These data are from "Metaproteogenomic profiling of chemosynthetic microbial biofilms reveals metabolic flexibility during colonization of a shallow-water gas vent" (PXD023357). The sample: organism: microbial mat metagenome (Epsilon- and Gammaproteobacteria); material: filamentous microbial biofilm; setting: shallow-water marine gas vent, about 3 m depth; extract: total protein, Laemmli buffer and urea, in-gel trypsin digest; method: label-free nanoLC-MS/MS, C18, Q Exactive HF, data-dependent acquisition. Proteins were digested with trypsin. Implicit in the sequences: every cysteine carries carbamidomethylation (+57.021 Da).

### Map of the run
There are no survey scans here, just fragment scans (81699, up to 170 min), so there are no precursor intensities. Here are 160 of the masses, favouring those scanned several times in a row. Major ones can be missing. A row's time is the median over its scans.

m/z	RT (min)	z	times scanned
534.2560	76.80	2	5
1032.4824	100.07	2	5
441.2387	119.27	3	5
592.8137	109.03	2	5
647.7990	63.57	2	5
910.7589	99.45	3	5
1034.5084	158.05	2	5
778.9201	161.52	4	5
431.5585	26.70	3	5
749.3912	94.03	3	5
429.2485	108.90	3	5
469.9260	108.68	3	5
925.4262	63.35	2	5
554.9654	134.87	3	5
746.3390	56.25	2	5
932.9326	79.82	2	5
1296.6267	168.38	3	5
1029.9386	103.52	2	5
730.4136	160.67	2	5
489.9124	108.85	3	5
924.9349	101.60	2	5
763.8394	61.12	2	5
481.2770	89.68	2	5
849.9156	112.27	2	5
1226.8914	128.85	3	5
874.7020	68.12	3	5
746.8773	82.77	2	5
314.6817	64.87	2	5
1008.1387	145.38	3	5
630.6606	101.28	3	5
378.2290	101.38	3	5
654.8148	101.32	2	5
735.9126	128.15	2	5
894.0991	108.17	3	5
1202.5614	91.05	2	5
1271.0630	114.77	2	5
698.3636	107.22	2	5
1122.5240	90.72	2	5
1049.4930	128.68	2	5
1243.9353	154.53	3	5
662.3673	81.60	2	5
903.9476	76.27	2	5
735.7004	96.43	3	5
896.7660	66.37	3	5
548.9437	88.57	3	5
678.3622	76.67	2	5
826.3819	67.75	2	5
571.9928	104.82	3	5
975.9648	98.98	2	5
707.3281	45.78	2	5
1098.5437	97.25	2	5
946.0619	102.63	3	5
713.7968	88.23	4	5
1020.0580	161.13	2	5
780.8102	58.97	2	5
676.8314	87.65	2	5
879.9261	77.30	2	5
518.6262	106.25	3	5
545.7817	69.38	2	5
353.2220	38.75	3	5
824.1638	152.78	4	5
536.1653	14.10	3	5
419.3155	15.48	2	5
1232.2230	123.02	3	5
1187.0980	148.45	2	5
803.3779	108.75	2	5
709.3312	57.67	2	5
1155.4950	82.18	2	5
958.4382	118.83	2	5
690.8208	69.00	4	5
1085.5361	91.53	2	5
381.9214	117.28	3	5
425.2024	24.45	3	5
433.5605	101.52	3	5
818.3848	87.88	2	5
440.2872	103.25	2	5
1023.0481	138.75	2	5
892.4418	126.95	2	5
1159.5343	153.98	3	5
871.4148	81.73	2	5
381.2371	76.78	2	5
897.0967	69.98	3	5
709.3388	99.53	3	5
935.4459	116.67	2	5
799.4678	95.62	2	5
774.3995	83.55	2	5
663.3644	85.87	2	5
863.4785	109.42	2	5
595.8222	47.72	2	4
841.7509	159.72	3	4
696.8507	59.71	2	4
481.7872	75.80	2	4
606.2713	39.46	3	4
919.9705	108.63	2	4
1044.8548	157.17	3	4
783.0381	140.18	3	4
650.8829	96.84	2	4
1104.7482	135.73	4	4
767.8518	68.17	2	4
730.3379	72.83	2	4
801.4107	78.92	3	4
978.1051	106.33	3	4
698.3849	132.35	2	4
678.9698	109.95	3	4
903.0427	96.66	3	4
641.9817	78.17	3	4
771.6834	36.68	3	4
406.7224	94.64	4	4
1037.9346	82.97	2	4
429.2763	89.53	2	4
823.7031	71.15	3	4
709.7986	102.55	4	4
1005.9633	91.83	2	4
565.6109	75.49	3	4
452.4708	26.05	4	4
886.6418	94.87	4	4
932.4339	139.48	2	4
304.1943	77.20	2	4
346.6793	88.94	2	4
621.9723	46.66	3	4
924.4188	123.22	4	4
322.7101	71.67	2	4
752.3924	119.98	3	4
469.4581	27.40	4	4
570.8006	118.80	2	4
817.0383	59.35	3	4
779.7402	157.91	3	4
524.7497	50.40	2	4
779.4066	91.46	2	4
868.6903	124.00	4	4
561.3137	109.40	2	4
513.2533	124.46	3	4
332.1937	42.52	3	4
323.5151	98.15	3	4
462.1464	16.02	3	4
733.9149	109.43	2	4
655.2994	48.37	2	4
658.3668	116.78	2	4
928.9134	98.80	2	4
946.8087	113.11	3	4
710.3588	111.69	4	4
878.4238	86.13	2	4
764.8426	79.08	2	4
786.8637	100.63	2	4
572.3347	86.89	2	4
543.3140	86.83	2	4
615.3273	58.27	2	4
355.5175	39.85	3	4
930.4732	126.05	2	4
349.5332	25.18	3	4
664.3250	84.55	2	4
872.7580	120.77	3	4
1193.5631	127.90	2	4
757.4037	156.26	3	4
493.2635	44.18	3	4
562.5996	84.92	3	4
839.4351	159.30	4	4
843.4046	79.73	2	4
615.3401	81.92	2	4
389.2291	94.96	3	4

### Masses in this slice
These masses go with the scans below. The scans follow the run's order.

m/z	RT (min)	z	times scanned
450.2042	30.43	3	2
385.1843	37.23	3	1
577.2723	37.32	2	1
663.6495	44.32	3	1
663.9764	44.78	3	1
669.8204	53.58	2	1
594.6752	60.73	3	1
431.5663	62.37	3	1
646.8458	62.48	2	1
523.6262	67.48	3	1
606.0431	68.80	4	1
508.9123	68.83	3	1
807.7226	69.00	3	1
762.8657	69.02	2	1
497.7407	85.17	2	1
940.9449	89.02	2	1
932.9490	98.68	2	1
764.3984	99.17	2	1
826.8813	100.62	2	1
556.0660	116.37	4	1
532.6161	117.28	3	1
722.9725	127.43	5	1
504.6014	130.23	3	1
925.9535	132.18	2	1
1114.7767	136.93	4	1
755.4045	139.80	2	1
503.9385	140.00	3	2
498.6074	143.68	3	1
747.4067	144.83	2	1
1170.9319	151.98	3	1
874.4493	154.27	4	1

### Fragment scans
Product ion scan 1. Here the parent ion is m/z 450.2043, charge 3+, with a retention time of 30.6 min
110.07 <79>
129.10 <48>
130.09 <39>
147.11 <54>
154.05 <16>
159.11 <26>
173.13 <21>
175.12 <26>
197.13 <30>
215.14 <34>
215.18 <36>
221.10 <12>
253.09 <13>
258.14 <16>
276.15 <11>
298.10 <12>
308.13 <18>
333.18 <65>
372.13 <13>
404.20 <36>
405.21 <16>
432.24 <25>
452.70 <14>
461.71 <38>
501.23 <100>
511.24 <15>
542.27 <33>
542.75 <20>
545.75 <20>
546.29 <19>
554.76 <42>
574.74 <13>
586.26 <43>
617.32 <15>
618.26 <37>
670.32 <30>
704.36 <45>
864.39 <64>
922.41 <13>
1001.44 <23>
First choice: LSM[Oxidation]HCSANVGEK
ID confidence: 99%
Fragment assignments: 501.23 y9++ | 110.07 immonium H | 333.18 y3+ | 864.39 y8+ | 147.11 y1+ | 129.10 y1-H2O+ | 704.36 y7+ | 586.26 y11-CH4SO++ | 130.09 y1-NH3+ | 618.26 y11++ | 432.24 y4+ | 1001.44 y9+ | 173.13 a2+ | 542.75 y10-CH4SO++ | 546.29 y5+ | 258.14 y2-H2O+ | 617.32 y6+ | 574.74 y10++ | 372.13 int SM[Oxidation]H | 298.10 int HC | 276.15 y2+

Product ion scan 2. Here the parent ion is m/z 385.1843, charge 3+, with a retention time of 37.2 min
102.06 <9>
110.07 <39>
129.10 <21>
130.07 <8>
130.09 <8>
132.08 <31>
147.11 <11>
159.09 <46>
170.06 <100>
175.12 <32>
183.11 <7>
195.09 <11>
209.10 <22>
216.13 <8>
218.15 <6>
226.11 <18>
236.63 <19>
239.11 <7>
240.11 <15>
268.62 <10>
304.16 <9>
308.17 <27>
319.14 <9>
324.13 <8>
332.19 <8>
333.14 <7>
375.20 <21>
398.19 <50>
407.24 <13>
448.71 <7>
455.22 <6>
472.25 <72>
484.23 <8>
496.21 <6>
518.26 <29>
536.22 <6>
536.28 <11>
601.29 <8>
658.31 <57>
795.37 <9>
First choice: WATHGEPAER
ID confidence: 99%
Fragment assignments: 472.25 y4+ | 658.31 y6+ | 398.19 y7++ | 159.09 immonium W | 110.07 immonium H | 175.12 y1+ | 375.20 y3+ | 236.63 y4++ | 195.09 int HG | 795.37 y7+ | 102.06 immonium E | 304.16 y2+ | 484.23 y9++ | 601.29 y5+ | 324.13 int HGE | 239.11 int TH | 448.71 y8++ | 455.22 y4-NH3+

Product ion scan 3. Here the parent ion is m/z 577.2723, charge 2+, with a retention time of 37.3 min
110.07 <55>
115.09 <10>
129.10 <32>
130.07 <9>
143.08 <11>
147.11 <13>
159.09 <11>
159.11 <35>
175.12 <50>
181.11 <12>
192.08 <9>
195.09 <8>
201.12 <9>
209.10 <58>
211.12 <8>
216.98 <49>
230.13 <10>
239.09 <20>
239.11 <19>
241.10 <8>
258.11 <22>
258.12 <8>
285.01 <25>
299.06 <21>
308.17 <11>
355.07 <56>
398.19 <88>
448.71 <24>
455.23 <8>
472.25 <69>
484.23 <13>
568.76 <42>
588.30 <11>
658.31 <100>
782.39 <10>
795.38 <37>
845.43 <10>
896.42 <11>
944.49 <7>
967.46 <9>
Same neutral mass as scan 2, in a different charge state and at about the same time. Shared peaks include scan 2's y1+, y4+, y6+, y7+, y7++, y8++ and y9++.
First choice: WATHGEPAER
ID confidence: 99%
Fragment assignments: 658.31 y6+ | 398.19 y7++ | 472.25 y4+ | 110.07 immonium H | 175.12 y1+ | 568.76 p-NH3++ | 795.38 y7+ | 448.71 y8++ | 239.11 int TH | 484.23 y9++ | 159.09 immonium W | 896.42 y8+ | 230.13 a2+ | 967.46 y9+ | 258.12 b2+ | 195.09 int HG | 455.23 y4-NH3+ | 211.12 int TH-CO

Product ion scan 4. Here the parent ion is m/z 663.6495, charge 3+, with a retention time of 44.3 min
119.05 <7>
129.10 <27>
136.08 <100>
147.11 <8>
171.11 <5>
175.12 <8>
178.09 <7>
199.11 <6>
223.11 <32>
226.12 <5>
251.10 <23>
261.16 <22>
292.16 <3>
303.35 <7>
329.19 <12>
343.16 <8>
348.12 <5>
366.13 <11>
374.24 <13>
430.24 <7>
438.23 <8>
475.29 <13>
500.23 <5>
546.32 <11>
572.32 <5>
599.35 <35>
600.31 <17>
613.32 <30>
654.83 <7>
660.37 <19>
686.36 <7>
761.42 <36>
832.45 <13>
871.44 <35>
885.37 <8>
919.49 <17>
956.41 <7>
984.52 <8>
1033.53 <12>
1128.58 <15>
First choice: YSDYKNNSNAATNATLNK
ID confidence: 99%
Fragment assignments: 136.08 immonium Y | 761.42 y7+ | 223.11 a2+ | 129.10 y1-H2O+ | 251.10 b2+ | 261.16 y2+ | 660.37 y6+ | 832.45 y8+ | 475.29 y4+ | 374.24 y3+ | 546.32 y5+ | 366.13 b3+ | 147.11 y1+ | 885.37 b7+ | 348.12 b3-H2O+ | 292.16 int YK

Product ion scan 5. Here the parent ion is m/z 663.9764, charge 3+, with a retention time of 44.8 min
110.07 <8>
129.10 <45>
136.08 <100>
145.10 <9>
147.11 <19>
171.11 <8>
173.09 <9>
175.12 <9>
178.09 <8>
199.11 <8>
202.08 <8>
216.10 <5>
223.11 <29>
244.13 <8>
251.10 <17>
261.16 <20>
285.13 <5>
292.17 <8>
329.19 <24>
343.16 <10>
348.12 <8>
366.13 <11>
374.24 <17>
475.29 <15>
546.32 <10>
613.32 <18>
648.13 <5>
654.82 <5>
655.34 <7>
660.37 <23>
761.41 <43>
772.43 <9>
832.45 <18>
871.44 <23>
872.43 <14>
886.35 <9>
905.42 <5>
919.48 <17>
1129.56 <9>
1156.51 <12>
First choice: YSDYKNN[Deamidated]SNAATNATLNK
ID confidence: 50%
Other contenders: YSDYKN[Deamidated]NSNAATNATLNK [40%]
Fragment assignments under the best match: 136.08 immonium Y | 129.10 y1-H2O+ | 761.41 y7+ | 223.11 a2+ | 660.37 y6+ | 261.16 y2+ | 147.11 y1+ | 832.45 y8+ | 251.10 b2+ | 374.24 y3+ | 475.29 y4+ | 366.13 b3+ | 546.32 y5+ | 173.09 int AT | 145.10 int AT-CO | 886.35 b7+ | 244.13 y2-NH3+ | 202.08 int SN | 348.12 b3-H2O+ | 292.17 int YK | 216.10 int TN | 905.42 y17-NH3++

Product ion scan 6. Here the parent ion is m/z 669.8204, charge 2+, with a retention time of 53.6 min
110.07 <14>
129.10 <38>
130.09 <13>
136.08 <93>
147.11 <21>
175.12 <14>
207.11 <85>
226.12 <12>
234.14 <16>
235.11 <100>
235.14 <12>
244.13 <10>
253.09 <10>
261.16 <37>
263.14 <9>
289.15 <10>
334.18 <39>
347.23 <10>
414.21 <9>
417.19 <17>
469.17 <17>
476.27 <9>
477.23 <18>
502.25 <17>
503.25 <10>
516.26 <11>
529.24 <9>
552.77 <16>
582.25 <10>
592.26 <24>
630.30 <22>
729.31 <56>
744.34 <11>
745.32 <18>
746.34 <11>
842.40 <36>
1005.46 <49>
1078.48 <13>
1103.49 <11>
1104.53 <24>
First choice: YAVYLHDTDNK
ID confidence: 99%
Fragment assignments: 235.11 b2+ | 136.08 immonium Y | 207.11 a2+ | 729.31 y6+ | 1005.46 y8+ | 334.18 b3+ | 129.10 y1-H2O+ | 261.16 y2+ | 842.40 y7+ | 1104.53 y9+ | 592.26 y5+ | 147.11 y1+ | 477.23 y4+ | 469.17 int HDTD | 552.77 y9++ | 110.07 immonium H | 130.09 y1-NH3+ | 1078.48 b9+ | 235.14 int VY-CO | 253.09 int HD | 244.13 y2-NH3+ | 414.21 int YLH | 263.14 int VY | 529.24 int YLHD

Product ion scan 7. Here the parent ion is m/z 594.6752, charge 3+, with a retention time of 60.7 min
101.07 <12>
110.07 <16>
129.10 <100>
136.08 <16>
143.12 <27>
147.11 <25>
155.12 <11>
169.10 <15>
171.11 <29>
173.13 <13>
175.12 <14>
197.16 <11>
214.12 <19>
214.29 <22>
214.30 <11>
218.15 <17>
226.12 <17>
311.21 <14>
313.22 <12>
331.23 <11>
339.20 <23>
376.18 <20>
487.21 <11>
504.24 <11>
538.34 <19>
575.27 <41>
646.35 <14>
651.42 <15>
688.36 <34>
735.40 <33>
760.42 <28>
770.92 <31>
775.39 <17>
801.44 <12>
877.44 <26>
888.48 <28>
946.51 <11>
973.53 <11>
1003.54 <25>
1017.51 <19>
First choice: KLAPAGIQGSVGKD[Methyl]DIAK
ID confidence: 40%
Other contenders: KLAPAGIQGSVGKDD[Methyl]IAK [40%]; KLAPAGIQGSVGK[Methyl]DDIAK [10%]
Fragment assignments under the best match: 129.10 y1-H2O+ | 735.40 y15++ | 770.92 y16++ | 760.42 y7+ | 1003.54 y10+ | 147.11 y1+ | 339.20 int PAGI | 538.34 b6+ | 218.15 y2+ | 226.12 int PAG | 651.42 b7+ | 313.22 b3+ | 101.07 immonium Q | 946.51 y9+ | 331.23 y3+

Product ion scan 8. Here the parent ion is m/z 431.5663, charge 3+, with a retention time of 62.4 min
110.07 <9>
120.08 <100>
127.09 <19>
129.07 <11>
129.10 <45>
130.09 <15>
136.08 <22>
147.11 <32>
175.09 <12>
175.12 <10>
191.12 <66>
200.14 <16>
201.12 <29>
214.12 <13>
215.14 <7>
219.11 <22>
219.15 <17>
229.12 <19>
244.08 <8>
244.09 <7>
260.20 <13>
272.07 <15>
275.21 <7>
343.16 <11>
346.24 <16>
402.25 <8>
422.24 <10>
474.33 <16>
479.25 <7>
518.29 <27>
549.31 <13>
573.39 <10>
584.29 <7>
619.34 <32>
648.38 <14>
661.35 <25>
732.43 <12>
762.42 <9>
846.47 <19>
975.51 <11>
First choice: AFVENLTGDAKK
ID confidence: 99%
Fragment assignments: 120.08 immonium F | 191.12 a2+ | 129.10 y1-H2O+ | 619.34 y6+ | 147.11 y1+ | 201.12 int VE-CO | 518.29 y5+ | 219.11 b2+ | 846.47 y8+ | 229.12 int VE | 346.24 y3+ | 200.14 int AK | 130.09 y1-NH3+ | 732.43 y7+ | 343.16 int VEN | 975.51 y9+ | 244.09 int EN | 479.25 y9-H2O++ | 275.21 y2+ | 215.14 int LT

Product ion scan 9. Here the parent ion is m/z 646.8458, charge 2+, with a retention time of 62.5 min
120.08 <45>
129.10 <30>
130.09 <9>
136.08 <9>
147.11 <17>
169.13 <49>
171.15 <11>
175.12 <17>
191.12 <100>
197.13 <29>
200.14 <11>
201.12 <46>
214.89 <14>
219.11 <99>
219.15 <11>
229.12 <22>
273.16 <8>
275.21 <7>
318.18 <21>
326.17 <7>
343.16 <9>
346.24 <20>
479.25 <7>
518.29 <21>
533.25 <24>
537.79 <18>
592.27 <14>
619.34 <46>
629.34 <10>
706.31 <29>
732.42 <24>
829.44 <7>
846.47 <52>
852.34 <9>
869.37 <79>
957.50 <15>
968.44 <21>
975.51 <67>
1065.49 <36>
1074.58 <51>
Same neutral mass as scan 8, in a different charge state and at about the same time. Shared peaks include scan 8's y1+, y2+, y3+, y5+, y6+, y7+, y8+ and y9+.
First choice: AFVENLTGDAKK
ID confidence: 99%
Fragment assignments: 191.12 a2+ | 219.11 b2+ | 975.51 y9+ | 846.47 y8+ | 1074.58 y10+ | 619.34 y6+ | 201.12 int VE-CO | 120.08 immonium F | 129.10 y1-H2O+ | 732.42 y7+ | 229.12 int VE | 518.29 y5+ | 318.18 b3+ | 346.24 y3+ | 537.79 y10++ | 147.11 y1+ | 957.50 y9-H2O+ | 200.14 int AK | 343.16 int VEN | 130.09 y1-NH3+ | 275.21 y2+ | 479.25 y9-H2O++ | 829.44 y8-NH3+

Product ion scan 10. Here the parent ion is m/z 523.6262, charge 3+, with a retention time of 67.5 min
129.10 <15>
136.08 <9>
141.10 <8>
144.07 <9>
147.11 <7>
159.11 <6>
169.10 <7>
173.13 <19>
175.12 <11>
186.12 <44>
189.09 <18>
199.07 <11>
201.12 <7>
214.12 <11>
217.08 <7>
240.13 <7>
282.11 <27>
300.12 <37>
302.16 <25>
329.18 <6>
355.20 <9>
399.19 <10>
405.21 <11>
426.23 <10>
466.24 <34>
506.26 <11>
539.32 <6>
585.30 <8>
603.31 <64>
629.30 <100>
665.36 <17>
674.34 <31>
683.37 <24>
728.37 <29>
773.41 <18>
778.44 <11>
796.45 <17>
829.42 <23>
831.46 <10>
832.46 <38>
First choice: EKPSVAAIVAPTSGNK
ID confidence: 99%
Fragment assignments: 603.31 y6+ | 674.34 y7+ | 302.16 y6++ | 683.37 b7+ | 773.41 y8+ | 665.36 b7-H2O+ | 796.45 b8+ | 129.10 y1-H2O+ | 405.21 y4+ | 506.26 y5+ | 778.44 b8-H2O+ | 426.23 int PSVAA | 355.20 b3+ | 585.30 y6-H2O+ | 240.13 b2-H2O+ | 147.11 y1+ | 169.10 b3-H2O++ | 539.32 int PSVAAI | 329.18 int SVAA

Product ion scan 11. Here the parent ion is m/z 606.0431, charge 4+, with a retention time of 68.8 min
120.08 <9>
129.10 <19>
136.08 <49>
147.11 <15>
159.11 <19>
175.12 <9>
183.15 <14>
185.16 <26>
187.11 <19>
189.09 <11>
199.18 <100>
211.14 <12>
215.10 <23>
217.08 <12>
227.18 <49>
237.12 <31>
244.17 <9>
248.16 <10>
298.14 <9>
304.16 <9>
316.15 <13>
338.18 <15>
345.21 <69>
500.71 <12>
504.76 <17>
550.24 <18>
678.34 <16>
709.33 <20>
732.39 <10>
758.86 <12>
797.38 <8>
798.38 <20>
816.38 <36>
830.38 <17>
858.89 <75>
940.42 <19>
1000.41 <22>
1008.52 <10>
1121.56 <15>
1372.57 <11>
First choice: IIVDTYGGSCPHGGGAFSGKDPTK
ID confidence: 90%
Fragment assignments: 199.18 a2+ | 858.89 y18++ | 345.21 y3+ | 227.18 b2+ | 136.08 immonium Y | 215.10 int VD | 187.11 int VD-CO | 129.10 y1-H2O+ | 940.42 y19++ | 830.38 y17++ | 678.34 y14++ | 147.11 y1+ | 1121.56 y12+ | 316.15 int VDT | 217.08 int DT | 189.09 int DT-CO | 248.16 y2+ | 732.39 y7+ | 120.08 immonium F | 298.14 int VDT-H2O

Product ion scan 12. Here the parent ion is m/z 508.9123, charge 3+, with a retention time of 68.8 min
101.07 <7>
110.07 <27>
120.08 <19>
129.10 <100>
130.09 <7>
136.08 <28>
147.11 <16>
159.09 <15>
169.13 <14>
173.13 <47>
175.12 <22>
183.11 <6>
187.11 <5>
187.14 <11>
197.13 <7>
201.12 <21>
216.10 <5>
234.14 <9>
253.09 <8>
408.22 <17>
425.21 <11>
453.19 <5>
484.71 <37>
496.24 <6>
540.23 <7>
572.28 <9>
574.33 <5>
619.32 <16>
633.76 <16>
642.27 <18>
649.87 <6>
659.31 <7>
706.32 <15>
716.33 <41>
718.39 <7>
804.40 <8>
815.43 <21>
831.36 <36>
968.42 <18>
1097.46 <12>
First choice: IKWEHDGSFSYR
ID confidence: 99%
Fragment assignments: 716.33 y6+ | 484.71 y8++ | 831.36 y7+ | 136.08 immonium Y | 110.07 immonium H | 175.12 y1+ | 120.08 immonium F | 642.27 y10++ | 968.42 y8+ | 633.76 y10-NH3++ | 706.32 y11++ | 159.09 immonium W | 1097.46 y9+ | 425.21 y3+ | 572.28 y4+ | 253.09 int HD | 659.31 y5+ | 540.23 y9-H2O++ | 453.19 int WEH

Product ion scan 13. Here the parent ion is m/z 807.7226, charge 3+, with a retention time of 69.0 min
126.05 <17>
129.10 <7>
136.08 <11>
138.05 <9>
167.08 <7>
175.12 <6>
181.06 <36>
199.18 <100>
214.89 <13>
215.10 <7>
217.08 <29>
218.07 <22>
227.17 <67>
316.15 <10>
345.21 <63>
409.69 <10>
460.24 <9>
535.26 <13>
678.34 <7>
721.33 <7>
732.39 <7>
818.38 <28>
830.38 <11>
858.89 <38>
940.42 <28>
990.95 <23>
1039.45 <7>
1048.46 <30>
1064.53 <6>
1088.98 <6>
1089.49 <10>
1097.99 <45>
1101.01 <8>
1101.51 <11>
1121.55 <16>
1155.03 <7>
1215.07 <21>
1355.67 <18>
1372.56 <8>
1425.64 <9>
The same neutral mass as scan 11, in a different charge state and at about the same time. The peaks in common include that scan's b2+, y3+, y7+, y12+, y14++, y17++, y18++ and y19++.
First choice: IIVDTYGGSCPHGGGAFSGKDPTK
ID confidence: 99%
Fragment assignments: 199.18 a2+ | 227.17 b2+ | 345.21 y3+ | 1097.99 y22++ | 858.89 y18++ | 1048.46 y21++ | 217.08 int DT | 940.42 y19++ | 990.95 y20++ | 1355.67 y14+ | 1121.55 y12+ | 830.38 y17++ | 136.08 immonium Y | 316.15 int VDT | 1089.49 y22-NH3++ | 460.24 y4+ | 678.34 y14++ | 129.10 y1-H2O+ | 215.10 int VD | 1039.45 y21-H2O++ | 732.39 y7+ | 1064.53 y11+ | 1088.98 y22-H2O++

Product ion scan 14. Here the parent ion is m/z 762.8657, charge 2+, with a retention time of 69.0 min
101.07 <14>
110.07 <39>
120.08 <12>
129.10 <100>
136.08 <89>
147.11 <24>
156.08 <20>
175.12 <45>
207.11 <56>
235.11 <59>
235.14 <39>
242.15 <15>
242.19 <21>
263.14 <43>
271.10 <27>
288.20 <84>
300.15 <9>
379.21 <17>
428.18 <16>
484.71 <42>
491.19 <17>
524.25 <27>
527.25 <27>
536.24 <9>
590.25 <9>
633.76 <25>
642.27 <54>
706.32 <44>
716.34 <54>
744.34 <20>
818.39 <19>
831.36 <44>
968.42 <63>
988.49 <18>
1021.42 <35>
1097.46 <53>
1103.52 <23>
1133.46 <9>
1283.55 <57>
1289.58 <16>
Same neutral mass as scan 12, at another charge and at about the same time. Recurring here: that scan's y1+, y6+, y7+, y8+, y8++, y9+, y10++ and y11++.
First choice: IKWEHDGSFSYR
ID confidence: 99%
Fragment assignments: 136.08 immonium Y | 968.42 y8+ | 235.11 int SF | 1283.55 y10+ | 207.11 int SF-CO | 716.34 y6+ | 642.27 y10++ | 1097.46 y9+ | 175.12 y1+ | 706.32 y11++ | 831.36 y7+ | 484.71 y8++ | 110.07 immonium H | 633.76 y10-NH3++ | 242.19 b2+ | 120.08 immonium F

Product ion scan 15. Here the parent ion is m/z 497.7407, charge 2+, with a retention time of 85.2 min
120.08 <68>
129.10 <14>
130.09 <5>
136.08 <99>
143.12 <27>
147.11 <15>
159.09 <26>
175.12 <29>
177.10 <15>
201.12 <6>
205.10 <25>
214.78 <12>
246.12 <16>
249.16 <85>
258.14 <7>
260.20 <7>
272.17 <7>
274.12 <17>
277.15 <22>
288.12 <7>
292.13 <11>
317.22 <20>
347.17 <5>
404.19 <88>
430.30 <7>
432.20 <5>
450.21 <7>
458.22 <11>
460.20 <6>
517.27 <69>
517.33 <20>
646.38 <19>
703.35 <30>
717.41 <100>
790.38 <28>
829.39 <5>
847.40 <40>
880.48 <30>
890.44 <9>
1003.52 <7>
First choice: FGSWIGGDR
ID confidence: 99%
Fragment assignments: 404.19 y4+ | 517.27 y5+ | 120.08 immonium F | 847.40 y8+ | 703.35 y6+ | 175.12 y1+ | 790.38 y7+ | 159.09 immonium W | 205.10 b2+ | 274.12 b3-H2O+ | 177.10 a2+ | 292.13 b3+ | 460.20 b4-H2O+ | 829.39 y8-H2O+ | 347.17 y3+

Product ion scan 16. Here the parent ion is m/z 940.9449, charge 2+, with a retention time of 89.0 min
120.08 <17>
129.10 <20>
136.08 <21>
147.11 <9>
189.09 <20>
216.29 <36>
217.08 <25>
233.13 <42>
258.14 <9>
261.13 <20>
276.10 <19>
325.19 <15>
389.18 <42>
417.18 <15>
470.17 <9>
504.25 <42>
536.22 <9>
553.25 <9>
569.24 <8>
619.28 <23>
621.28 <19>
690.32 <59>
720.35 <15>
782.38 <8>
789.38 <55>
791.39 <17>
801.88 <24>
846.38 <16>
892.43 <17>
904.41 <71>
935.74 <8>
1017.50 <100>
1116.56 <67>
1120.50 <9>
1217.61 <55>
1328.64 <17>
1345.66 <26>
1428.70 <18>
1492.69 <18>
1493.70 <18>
First choice: M[Oxidation]IQM[Oxidation]QTVLDVADNSGAR
ID confidence: 99%
Fragment assignments: 1017.50 y10+ | 904.41 y9+ | 1116.56 y11+ | 690.32 y7+ | 1217.61 y12+ | 789.38 y8+ | 504.25 y5+ | 389.18 b3+ | 233.13 a2+ | 1345.66 y13+ | 801.88 y15-H2O++ | 619.28 y6+ | 261.13 b2+ | 276.10 int QM[Oxidation] | 1428.70 y14-CH4SO+ | 1493.70 y14+ iso1 | 1492.69 y14+ | 1328.64 y13-NH3+ | 846.38 b7-H2O+ | 325.19 b3-CH4SO+ | 536.22 b4+

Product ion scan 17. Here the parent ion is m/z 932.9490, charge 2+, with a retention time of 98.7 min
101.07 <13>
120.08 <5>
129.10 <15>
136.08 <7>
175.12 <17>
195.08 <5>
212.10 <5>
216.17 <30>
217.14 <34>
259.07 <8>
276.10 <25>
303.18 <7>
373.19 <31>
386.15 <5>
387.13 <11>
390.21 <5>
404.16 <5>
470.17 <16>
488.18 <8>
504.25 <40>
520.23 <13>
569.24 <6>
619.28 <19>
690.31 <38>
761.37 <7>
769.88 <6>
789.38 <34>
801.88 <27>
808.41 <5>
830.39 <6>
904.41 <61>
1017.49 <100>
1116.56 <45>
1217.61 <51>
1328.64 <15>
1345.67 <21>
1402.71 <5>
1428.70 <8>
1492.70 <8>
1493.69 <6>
Against scan 16, this peptide measures about 15.99 Da lighter. Recurring here: scan 16's y7+, y8+, y9+, y10+, y11+, y12+, y13+ and y14+. Moved by the same mass: scan 16's b3+ to 373.19, b4+ to 520.23.
First choice: MIQM[Oxidation]QTVLDVADNSGAR
ID confidence: 99%
Fragment assignments: 1017.49 y10+ | 904.41 y9+ | 1217.61 y12+ | 1116.56 y11+ | 504.25 y5+ | 690.31 y7+ | 789.38 y8+ | 217.14 a2+ | 373.19 b3+ | 801.88 y15-H2O++ | 276.10 int QM[Oxidation] | 1345.67 y13+ | 619.28 y6+ | 175.12 y1+ | 1328.64 y13-NH3+ | 520.23 b4+ | 101.07 immonium Q | 1428.70 y14-CH4SO+ | 1492.70 y14+ | 303.18 y3+ | 830.39 b7-H2O+ | 404.16 int QM[Oxidation]Q | 390.21 y4+

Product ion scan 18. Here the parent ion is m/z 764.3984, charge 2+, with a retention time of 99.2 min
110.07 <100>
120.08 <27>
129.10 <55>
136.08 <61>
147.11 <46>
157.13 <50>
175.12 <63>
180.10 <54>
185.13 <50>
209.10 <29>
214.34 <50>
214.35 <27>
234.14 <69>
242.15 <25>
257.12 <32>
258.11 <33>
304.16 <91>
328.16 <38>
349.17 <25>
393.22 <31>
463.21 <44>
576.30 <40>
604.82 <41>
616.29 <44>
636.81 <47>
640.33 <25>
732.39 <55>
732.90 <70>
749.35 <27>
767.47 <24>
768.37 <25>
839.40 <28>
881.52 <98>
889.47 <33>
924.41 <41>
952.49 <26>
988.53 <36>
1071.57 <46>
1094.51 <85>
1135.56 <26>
First choice: AIAHM[Oxidation]VEAILNDSK
ID confidence: 99%
Fragment assignments: 110.07 immonium H | 732.90 p-CH4SO++ iso1 | 234.14 y2+ | 732.39 p-CH4SO++ | 129.10 y1-H2O+ | 157.13 a2+ | 185.13 b2+ | 636.81 y11++ | 147.11 y1+ | 1071.57 y10-CH4SO+ | 463.21 y4+ | 604.82 y11-CH4SO++ | 576.30 y5+ | 988.53 y9+ | 889.47 y8+ | 393.22 b4+ | 839.40 b8+ | 952.49 b9+ | 1135.56 y10+ | 349.17 y3+ | 768.37 b7+

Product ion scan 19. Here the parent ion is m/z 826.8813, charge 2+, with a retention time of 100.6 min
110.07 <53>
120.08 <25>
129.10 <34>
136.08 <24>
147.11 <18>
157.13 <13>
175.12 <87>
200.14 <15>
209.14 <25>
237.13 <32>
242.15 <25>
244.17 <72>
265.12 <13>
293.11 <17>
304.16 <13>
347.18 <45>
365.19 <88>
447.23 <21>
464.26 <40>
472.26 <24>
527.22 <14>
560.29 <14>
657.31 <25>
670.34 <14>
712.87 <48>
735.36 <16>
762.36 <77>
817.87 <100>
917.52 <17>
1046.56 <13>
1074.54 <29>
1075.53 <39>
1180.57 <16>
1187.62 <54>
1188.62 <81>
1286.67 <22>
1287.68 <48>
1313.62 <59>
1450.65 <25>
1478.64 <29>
First choice: EYYEEYQIAPAVR with a sodium ion in place of a proton (+21.982 Da) (unlocalised)
ID confidence: 35%
Other contenders: something else [65%]
Fragment assignments: 175.12 y1+ | 762.36 y12++ | 1478.64 b12+ | 1450.65 a12+ | 136.08 immonium Y | 293.11 b2+ | 917.52 y8+ | 1180.57 y10-NH3+ | 265.12 a2+ | 1046.56 y9+

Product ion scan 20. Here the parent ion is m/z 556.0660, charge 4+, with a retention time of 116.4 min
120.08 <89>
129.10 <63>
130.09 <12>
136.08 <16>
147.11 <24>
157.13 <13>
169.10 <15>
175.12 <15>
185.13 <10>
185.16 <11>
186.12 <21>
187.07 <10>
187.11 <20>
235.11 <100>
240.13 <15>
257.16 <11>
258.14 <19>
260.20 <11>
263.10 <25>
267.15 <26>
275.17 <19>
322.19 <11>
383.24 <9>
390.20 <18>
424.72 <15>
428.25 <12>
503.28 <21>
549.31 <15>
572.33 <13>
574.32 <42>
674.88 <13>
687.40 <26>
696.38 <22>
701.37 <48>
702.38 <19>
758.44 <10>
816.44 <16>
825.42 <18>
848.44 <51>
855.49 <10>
First choice: none found

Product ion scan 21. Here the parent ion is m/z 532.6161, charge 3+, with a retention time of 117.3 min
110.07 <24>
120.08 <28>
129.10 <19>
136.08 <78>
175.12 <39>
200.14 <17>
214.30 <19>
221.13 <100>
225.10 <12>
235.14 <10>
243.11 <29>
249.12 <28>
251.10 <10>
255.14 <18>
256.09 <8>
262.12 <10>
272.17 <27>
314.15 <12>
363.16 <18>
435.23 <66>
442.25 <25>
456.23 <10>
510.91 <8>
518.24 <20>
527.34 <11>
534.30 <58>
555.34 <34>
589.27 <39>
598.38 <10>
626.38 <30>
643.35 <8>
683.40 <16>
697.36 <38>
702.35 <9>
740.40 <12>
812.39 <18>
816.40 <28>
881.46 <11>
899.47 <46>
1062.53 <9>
First choice: RWVLAGTDYVYPR
ID confidence: 99%
Fragment assignments: 136.08 immonium Y | 435.23 y3+ | 534.30 y4+ | 899.47 b8+ | 175.12 y1+ | 697.36 y5+ | 555.34 b4+ | 626.38 b5+ | 272.17 y2+ | 442.25 b3+ | 255.14 y2-NH3+ | 812.39 y6+ | 683.40 b6+ | 527.34 a4+ | 881.46 b8-H2O+ | 598.38 a5+ | 702.35 b12-H2O++ | 1062.53 b9+

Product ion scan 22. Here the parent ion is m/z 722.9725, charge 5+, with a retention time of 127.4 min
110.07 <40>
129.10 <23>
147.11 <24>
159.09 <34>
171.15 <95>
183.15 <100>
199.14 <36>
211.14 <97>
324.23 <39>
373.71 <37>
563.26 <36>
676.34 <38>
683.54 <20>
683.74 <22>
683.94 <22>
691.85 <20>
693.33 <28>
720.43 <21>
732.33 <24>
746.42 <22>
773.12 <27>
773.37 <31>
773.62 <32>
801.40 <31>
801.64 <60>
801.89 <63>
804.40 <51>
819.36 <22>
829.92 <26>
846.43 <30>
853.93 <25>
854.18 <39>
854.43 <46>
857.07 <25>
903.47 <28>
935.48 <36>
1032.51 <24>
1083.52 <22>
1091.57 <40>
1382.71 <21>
First choice: no confident match

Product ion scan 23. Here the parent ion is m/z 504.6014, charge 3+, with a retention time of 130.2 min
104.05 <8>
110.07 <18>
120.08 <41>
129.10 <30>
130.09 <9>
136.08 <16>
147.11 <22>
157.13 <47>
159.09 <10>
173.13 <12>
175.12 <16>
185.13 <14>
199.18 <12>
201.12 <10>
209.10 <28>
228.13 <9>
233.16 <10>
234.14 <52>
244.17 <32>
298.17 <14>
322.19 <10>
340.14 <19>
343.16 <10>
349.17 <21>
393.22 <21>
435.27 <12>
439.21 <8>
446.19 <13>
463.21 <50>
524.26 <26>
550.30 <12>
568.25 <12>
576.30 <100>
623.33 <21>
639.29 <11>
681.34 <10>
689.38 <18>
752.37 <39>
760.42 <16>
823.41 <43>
Compared with scan 18, the neutral mass is about 16.00 Da lighter. Recurring here: scan 18's b2+, b4+, y1+, y2+, y3+, y4+ and y5+. Moved by the same mass: that scan's b7+ to 752.37, b8+ to 823.41.
First choice: AIAHMVEAILNDSK
ID confidence: 99%
Fragment assignments: 576.30 y5+ | 234.14 y2+ | 463.21 y4+ | 157.13 a2+ | 823.41 b8+ | 752.37 b7+ | 129.10 y1-H2O+ | 209.10 int AH | 524.26 b5+ | 147.11 y1+ | 349.17 y3+ | 623.33 b6+ | 393.22 b4+ | 340.14 int AHM | 110.07 immonium H | 689.38 y6+ | 760.42 y7+ | 185.13 b2+ | 446.19 y4-NH3+ | 343.16 int LND | 322.19 int IAH | 130.09 y1-NH3+ | 228.13 int LN | 104.05 immonium M | 439.21 int AHMV

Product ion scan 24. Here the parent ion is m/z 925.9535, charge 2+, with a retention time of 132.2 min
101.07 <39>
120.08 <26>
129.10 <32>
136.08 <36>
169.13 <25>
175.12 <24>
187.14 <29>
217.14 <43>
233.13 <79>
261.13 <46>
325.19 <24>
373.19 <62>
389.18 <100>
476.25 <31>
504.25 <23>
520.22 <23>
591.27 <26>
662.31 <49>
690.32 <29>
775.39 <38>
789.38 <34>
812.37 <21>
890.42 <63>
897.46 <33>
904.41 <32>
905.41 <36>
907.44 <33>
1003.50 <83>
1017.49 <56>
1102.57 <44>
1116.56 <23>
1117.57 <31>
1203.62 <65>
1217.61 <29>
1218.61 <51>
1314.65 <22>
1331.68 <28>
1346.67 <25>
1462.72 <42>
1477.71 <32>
First choice: MIQMQTVLDVADNSGAR picked at isotope +2
ID confidence: 95%
Fragment assignments: 373.19 b3+ | 1017.49 y10+ | 1218.61 y12+ iso1 | 217.14 a2+ | 101.07 immonium Q | 905.41 y9+ iso1 | 789.38 y8+ | 904.41 y9+ | 1117.57 y11+ iso1 | 690.32 y7+ | 1217.61 y12+ | 175.12 y1+ | 1116.56 y11+ | 504.25 y5+

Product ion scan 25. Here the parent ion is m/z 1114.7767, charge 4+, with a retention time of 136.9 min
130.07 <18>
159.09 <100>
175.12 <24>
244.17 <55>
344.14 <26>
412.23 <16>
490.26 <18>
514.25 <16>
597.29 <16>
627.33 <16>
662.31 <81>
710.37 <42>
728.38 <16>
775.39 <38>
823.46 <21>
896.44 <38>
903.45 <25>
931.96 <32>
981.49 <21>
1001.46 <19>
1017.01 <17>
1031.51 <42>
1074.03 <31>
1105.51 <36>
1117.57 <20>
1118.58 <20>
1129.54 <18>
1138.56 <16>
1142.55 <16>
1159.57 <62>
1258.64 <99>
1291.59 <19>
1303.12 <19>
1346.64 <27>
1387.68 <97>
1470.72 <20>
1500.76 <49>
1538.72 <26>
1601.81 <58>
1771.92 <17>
First choice: EYNKDLDNIWWDGLSGSWQNAVAPSHPDPIAGNHAWHQK picked at isotope +2
ID confidence: 90%
Fragment assignments: 159.09 immonium W | 1258.64 y11+ | 896.44 y16++ | 1105.51 b9+ | 931.96 y17++ | 1074.03 y20++ | 1346.64 y25++ | 344.14 int DLD | 981.49 y18++ | 1470.72 y13+ | 1303.12 y24++ | 1291.59 b10+ | 1129.54 y21-NH3++ | 1017.01 y19++ | 412.23 y3+

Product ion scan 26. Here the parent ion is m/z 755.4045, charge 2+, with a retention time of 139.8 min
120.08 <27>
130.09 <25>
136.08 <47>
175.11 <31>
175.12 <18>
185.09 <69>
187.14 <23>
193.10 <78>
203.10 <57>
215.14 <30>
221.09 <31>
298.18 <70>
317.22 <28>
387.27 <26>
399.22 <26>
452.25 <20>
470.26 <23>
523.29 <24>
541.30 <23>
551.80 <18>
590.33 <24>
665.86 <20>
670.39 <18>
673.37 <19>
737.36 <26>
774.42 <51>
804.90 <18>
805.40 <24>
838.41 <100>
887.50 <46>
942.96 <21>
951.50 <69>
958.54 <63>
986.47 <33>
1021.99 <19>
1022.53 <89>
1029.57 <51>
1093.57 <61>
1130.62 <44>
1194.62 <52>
First choice: TTLTAAITM[Oxidation]CLGLK
ID confidence: 99%
Fragment assignments: 838.41 y7+ | 1022.53 y9+ | 298.18 b3-H2O+ | 185.09 b2-H2O+ | 951.50 y8+ | 958.54 y9-CH4SO+ | 1093.57 y10+ | 203.10 b2+ | 1194.62 y11+ | 1029.57 y10-CH4SO+ | 774.42 y7-CH4SO+ | 887.50 y8-CH4SO+ | 1130.62 y11-CH4SO+ | 175.11 a2+ | 215.14 int TL | 317.22 y3+ | 737.36 y6+ | 399.22 b4-H2O+ | 130.09 y1-NH3+ | 590.33 y5+ | 541.30 b6-H2O+ | 187.14 int TL-CO | 470.26 b5-H2O+ | 673.37 y6-CH4SO+

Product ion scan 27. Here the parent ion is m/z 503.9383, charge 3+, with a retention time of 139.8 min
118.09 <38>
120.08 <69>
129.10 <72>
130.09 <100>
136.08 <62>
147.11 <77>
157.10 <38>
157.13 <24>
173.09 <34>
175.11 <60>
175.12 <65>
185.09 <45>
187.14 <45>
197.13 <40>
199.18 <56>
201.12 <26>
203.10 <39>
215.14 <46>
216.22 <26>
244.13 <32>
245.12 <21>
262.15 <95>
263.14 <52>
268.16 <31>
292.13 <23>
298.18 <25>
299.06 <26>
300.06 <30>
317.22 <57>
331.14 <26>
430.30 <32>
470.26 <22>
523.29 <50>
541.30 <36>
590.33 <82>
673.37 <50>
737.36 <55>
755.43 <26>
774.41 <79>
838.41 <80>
The same neutral mass as scan 26, at another charge and at about the same time. The peaks in common include scan 26's b2+, y3+, y5+, y6+ and y7+.
First choice: TTLTAAITM[Oxidation]CLGLK
ID confidence: 99%
Fragment assignments: 130.09 y1-NH3+ | 590.33 y5+ | 838.41 y7+ | 774.41 y7-CH4SO+ | 147.11 y1+ | 129.10 y1-H2O+ | 175.11 a2+ | 317.22 y3+ | 737.36 y6+ | 673.37 y6-CH4SO+ | 185.09 b2-H2O+ | 203.10 b2+ | 541.30 b6-H2O+ | 430.30 y4+ | 244.13 int TAA | 331.14 int CLG | 298.18 b3-H2O+ | 470.26 b5-H2O+

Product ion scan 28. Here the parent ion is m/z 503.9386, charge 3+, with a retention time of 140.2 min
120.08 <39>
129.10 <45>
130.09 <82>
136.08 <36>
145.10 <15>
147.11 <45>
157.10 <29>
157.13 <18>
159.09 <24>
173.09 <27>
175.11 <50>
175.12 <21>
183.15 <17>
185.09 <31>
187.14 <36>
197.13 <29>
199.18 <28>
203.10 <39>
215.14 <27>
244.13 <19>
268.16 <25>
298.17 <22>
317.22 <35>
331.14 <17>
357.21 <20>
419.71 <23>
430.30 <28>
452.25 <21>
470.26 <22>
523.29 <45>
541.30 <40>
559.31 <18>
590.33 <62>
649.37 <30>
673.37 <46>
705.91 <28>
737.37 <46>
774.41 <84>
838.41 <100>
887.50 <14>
Same neutral mass as scan 26, in a different charge state and at about the same time. Shared peaks include that scan's b2+, y3+, y5+, y6+ and y7+.
First choice: TTLTAAITM[Oxidation]CLGLK
ID confidence: 99%
Fragment assignments: 838.41 y7+ | 774.41 y7-CH4SO+ | 130.09 y1-NH3+ | 590.33 y5+ | 175.11 a2+ | 673.37 y6-CH4SO+ | 737.37 y6+ | 147.11 y1+ | 129.10 y1-H2O+ | 541.30 b6-H2O+ | 203.10 b2+ | 187.14 int TL-CO | 317.22 y3+ | 185.09 b2-H2O+ | 197.13 int TL-H2O | 430.30 y4+ | 215.14 int TL | 173.09 int TA | 419.71 y7++ | 298.17 b3-H2O+ | 470.26 b5-H2O+ | 357.21 int LTAA | 244.13 int TAA | 559.31 b6+ | 331.14 int CLG | 145.10 int TA-CO | 887.50 y8-CH4SO+

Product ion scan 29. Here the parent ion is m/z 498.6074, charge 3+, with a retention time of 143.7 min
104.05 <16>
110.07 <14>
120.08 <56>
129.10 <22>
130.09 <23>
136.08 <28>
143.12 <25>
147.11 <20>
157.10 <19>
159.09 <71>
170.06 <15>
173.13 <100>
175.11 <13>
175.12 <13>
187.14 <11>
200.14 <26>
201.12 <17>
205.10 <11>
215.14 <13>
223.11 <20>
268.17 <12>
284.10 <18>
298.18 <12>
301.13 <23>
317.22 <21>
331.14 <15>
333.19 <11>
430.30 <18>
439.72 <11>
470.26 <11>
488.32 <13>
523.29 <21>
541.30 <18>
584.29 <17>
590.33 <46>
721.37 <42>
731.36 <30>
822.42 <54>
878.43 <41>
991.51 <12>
Against scan 27, this peptide measures about 15.99 Da lighter. The peaks in common include that scan's y1+, y3+, y4+ and y5+. Moved by the same mass: that scan's y6+ to 721.37, y7+ to 822.42.
First choice: TTLTAAITMCLGLK
ID confidence: 90%
Fragment assignments: 822.42 y7+ | 590.33 y5+ | 721.37 y6+ | 130.09 y1-NH3+ | 129.10 y1-H2O+ | 317.22 y3+ | 147.11 y1+ | 430.30 y4+ | 541.30 b6-H2O+ | 104.05 immonium M | 331.14 int CLG | 175.11 a2+ | 298.18 b3-H2O+ | 470.26 b5-H2O+

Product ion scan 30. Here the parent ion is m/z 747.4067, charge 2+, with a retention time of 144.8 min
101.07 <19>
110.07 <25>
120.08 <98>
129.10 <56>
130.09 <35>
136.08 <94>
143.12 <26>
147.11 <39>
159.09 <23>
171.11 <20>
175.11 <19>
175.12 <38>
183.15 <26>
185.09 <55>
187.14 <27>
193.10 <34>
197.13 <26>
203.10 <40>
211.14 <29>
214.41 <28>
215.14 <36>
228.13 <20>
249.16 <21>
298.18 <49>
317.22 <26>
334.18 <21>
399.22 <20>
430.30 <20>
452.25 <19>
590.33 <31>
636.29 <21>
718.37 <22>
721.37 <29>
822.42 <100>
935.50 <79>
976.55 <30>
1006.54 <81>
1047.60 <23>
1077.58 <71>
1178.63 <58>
Same neutral mass as scan 29, in a different charge state. Recurring here: scan 29's y1+, y3+, y4+, y5+, y6+ and y7+.
First choice: TTLTAAITMCLGLK
ID confidence: 99%
Fragment assignments: 822.42 y7+ | 1006.54 y9+ | 935.50 y8+ | 1077.58 y10+ | 1178.63 y11+ | 129.10 y1-H2O+ | 185.09 b2-H2O+ | 298.18 b3-H2O+ | 203.10 b2+ | 147.11 y1+ | 215.14 int TL | 130.09 y1-NH3+ | 590.33 y5+ | 721.37 y6+ | 187.14 int TL-CO | 197.13 int TL-H2O | 143.12 int LG-CO | 317.22 y3+ | 399.22 b4-H2O+ | 171.11 int LG | 430.30 y4+ | 175.11 a2+

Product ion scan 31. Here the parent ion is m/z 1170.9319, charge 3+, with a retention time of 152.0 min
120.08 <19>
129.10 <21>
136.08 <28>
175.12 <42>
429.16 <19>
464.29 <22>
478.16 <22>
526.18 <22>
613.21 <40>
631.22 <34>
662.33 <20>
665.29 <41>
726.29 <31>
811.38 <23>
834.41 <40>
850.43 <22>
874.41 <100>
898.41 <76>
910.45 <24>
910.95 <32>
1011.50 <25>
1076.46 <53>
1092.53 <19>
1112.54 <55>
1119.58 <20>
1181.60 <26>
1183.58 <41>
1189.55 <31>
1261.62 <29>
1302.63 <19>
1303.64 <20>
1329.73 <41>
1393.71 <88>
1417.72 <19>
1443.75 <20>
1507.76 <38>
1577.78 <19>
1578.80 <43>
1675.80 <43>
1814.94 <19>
First choice: GVGLYEPIHGSAPDIAGQGIANPLATISSASM[Oxidation]MLR
ID confidence: 60%
Other contenders: GVGLYEPIHGSAPDIAGQGIANPLATISSASMM[Oxidation]LR [30%]
Fragment assignments under the best match: 1393.71 y13+ | 898.41 y8+ | 1112.54 y10+ | 1578.80 y15+ | 175.12 y1+ | 1183.58 y11+ | 834.41 y8-CH4SO+ | 1507.76 y14+ | 910.95 b19++ iso1 | 136.08 immonium Y | 1181.60 b12+ | 1011.50 y9+ | 910.45 b19++ | 811.38 y7+ | 129.10 a2+ | 1119.58 y11-CH4SO+ | 1577.78 b16+

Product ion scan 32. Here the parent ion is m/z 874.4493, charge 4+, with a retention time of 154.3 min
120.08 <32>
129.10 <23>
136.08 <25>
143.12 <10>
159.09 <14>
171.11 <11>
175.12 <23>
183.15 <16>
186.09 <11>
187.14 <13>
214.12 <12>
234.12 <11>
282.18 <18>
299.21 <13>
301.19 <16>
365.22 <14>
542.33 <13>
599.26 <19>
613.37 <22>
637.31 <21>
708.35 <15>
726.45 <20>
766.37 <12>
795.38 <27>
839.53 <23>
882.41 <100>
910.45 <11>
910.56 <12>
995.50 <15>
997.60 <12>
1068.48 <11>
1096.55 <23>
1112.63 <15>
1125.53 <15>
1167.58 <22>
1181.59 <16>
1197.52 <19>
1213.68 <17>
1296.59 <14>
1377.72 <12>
First choice: GVGLYEPIHGSAPDIAGQGIANPLATISSASMMLR
ID confidence: 90%
Fragment assignments: 882.41 y8+ | 795.38 y7+ | 136.08 immonium Y | 175.12 y1+ | 1096.55 y10+ | 129.10 a2+ | 1167.58 y11+ | 637.31 y5+ | 282.18 int PLA | 1181.59 b12+ | 708.35 y6+ | 995.50 y9+ | 214.12 b3+ | 1377.72 y13+ | 910.45 b19++ | 186.09 int GQ | 171.11 int GL | 143.12 int GL-CO

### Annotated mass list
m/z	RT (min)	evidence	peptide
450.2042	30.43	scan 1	LSM[Oxidation]HCSANVGEK
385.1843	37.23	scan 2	WATHGEPAER
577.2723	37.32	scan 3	WATHGEPAER
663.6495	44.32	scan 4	YSDYKNNSNAATNATLNK
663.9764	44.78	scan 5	YSDYKNN[Deamidated]SNAATNATLNK (site uncertain)
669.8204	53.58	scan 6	YAVYLHDTDNK
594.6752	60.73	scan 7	KLAPAGIQGSVGKD[Methyl]DIAK (site uncertain)
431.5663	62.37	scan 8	AFVENLTGDAKK
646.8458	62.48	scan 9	AFVENLTGDAKK
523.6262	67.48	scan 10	EKPSVAAIVAPTSGNK
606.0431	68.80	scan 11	IIVDTYGGSCPHGGGAFSGKDPTK
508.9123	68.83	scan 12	IKWEHDGSFSYR
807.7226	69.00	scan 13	IIVDTYGGSCPHGGGAFSGKDPTK
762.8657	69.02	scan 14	IKWEHDGSFSYR
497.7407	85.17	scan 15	FGSWIGGDR
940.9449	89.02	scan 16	M[Oxidation]IQM[Oxidation]QTVLDVADNSGAR
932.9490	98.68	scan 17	MIQM[Oxidation]QTVLDVADNSGAR
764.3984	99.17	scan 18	AIAHM[Oxidation]VEAILNDSK
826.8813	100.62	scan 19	EYYEEYQIAPAVR + a sodium ion in place of a proton (+21.982 Da) (site open) (only a guess)
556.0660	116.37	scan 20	no label
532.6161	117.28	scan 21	RWVLAGTDYVYPR
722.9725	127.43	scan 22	no label
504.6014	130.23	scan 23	AIAHMVEAILNDSK
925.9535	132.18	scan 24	MIQMQTVLDVADNSGAR picked at isotope +2
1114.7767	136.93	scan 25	EYNKDLDNIWWDGLSGSWQNAVAPSHPDPIAGNHAWHQK picked at isotope +2
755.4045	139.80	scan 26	TTLTAAITM[Oxidation]CLGLK
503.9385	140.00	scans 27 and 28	TTLTAAITM[Oxidation]CLGLK
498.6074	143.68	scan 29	TTLTAAITMCLGLK
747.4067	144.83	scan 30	TTLTAAITMCLGLK
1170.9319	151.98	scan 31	GVGLYEPIHGSAPDIAGQGIANPLATISSASM[Oxidation]MLR (site uncertain)
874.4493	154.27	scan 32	GVGLYEPIHGSAPDIAGQGIANPLATISSASMMLR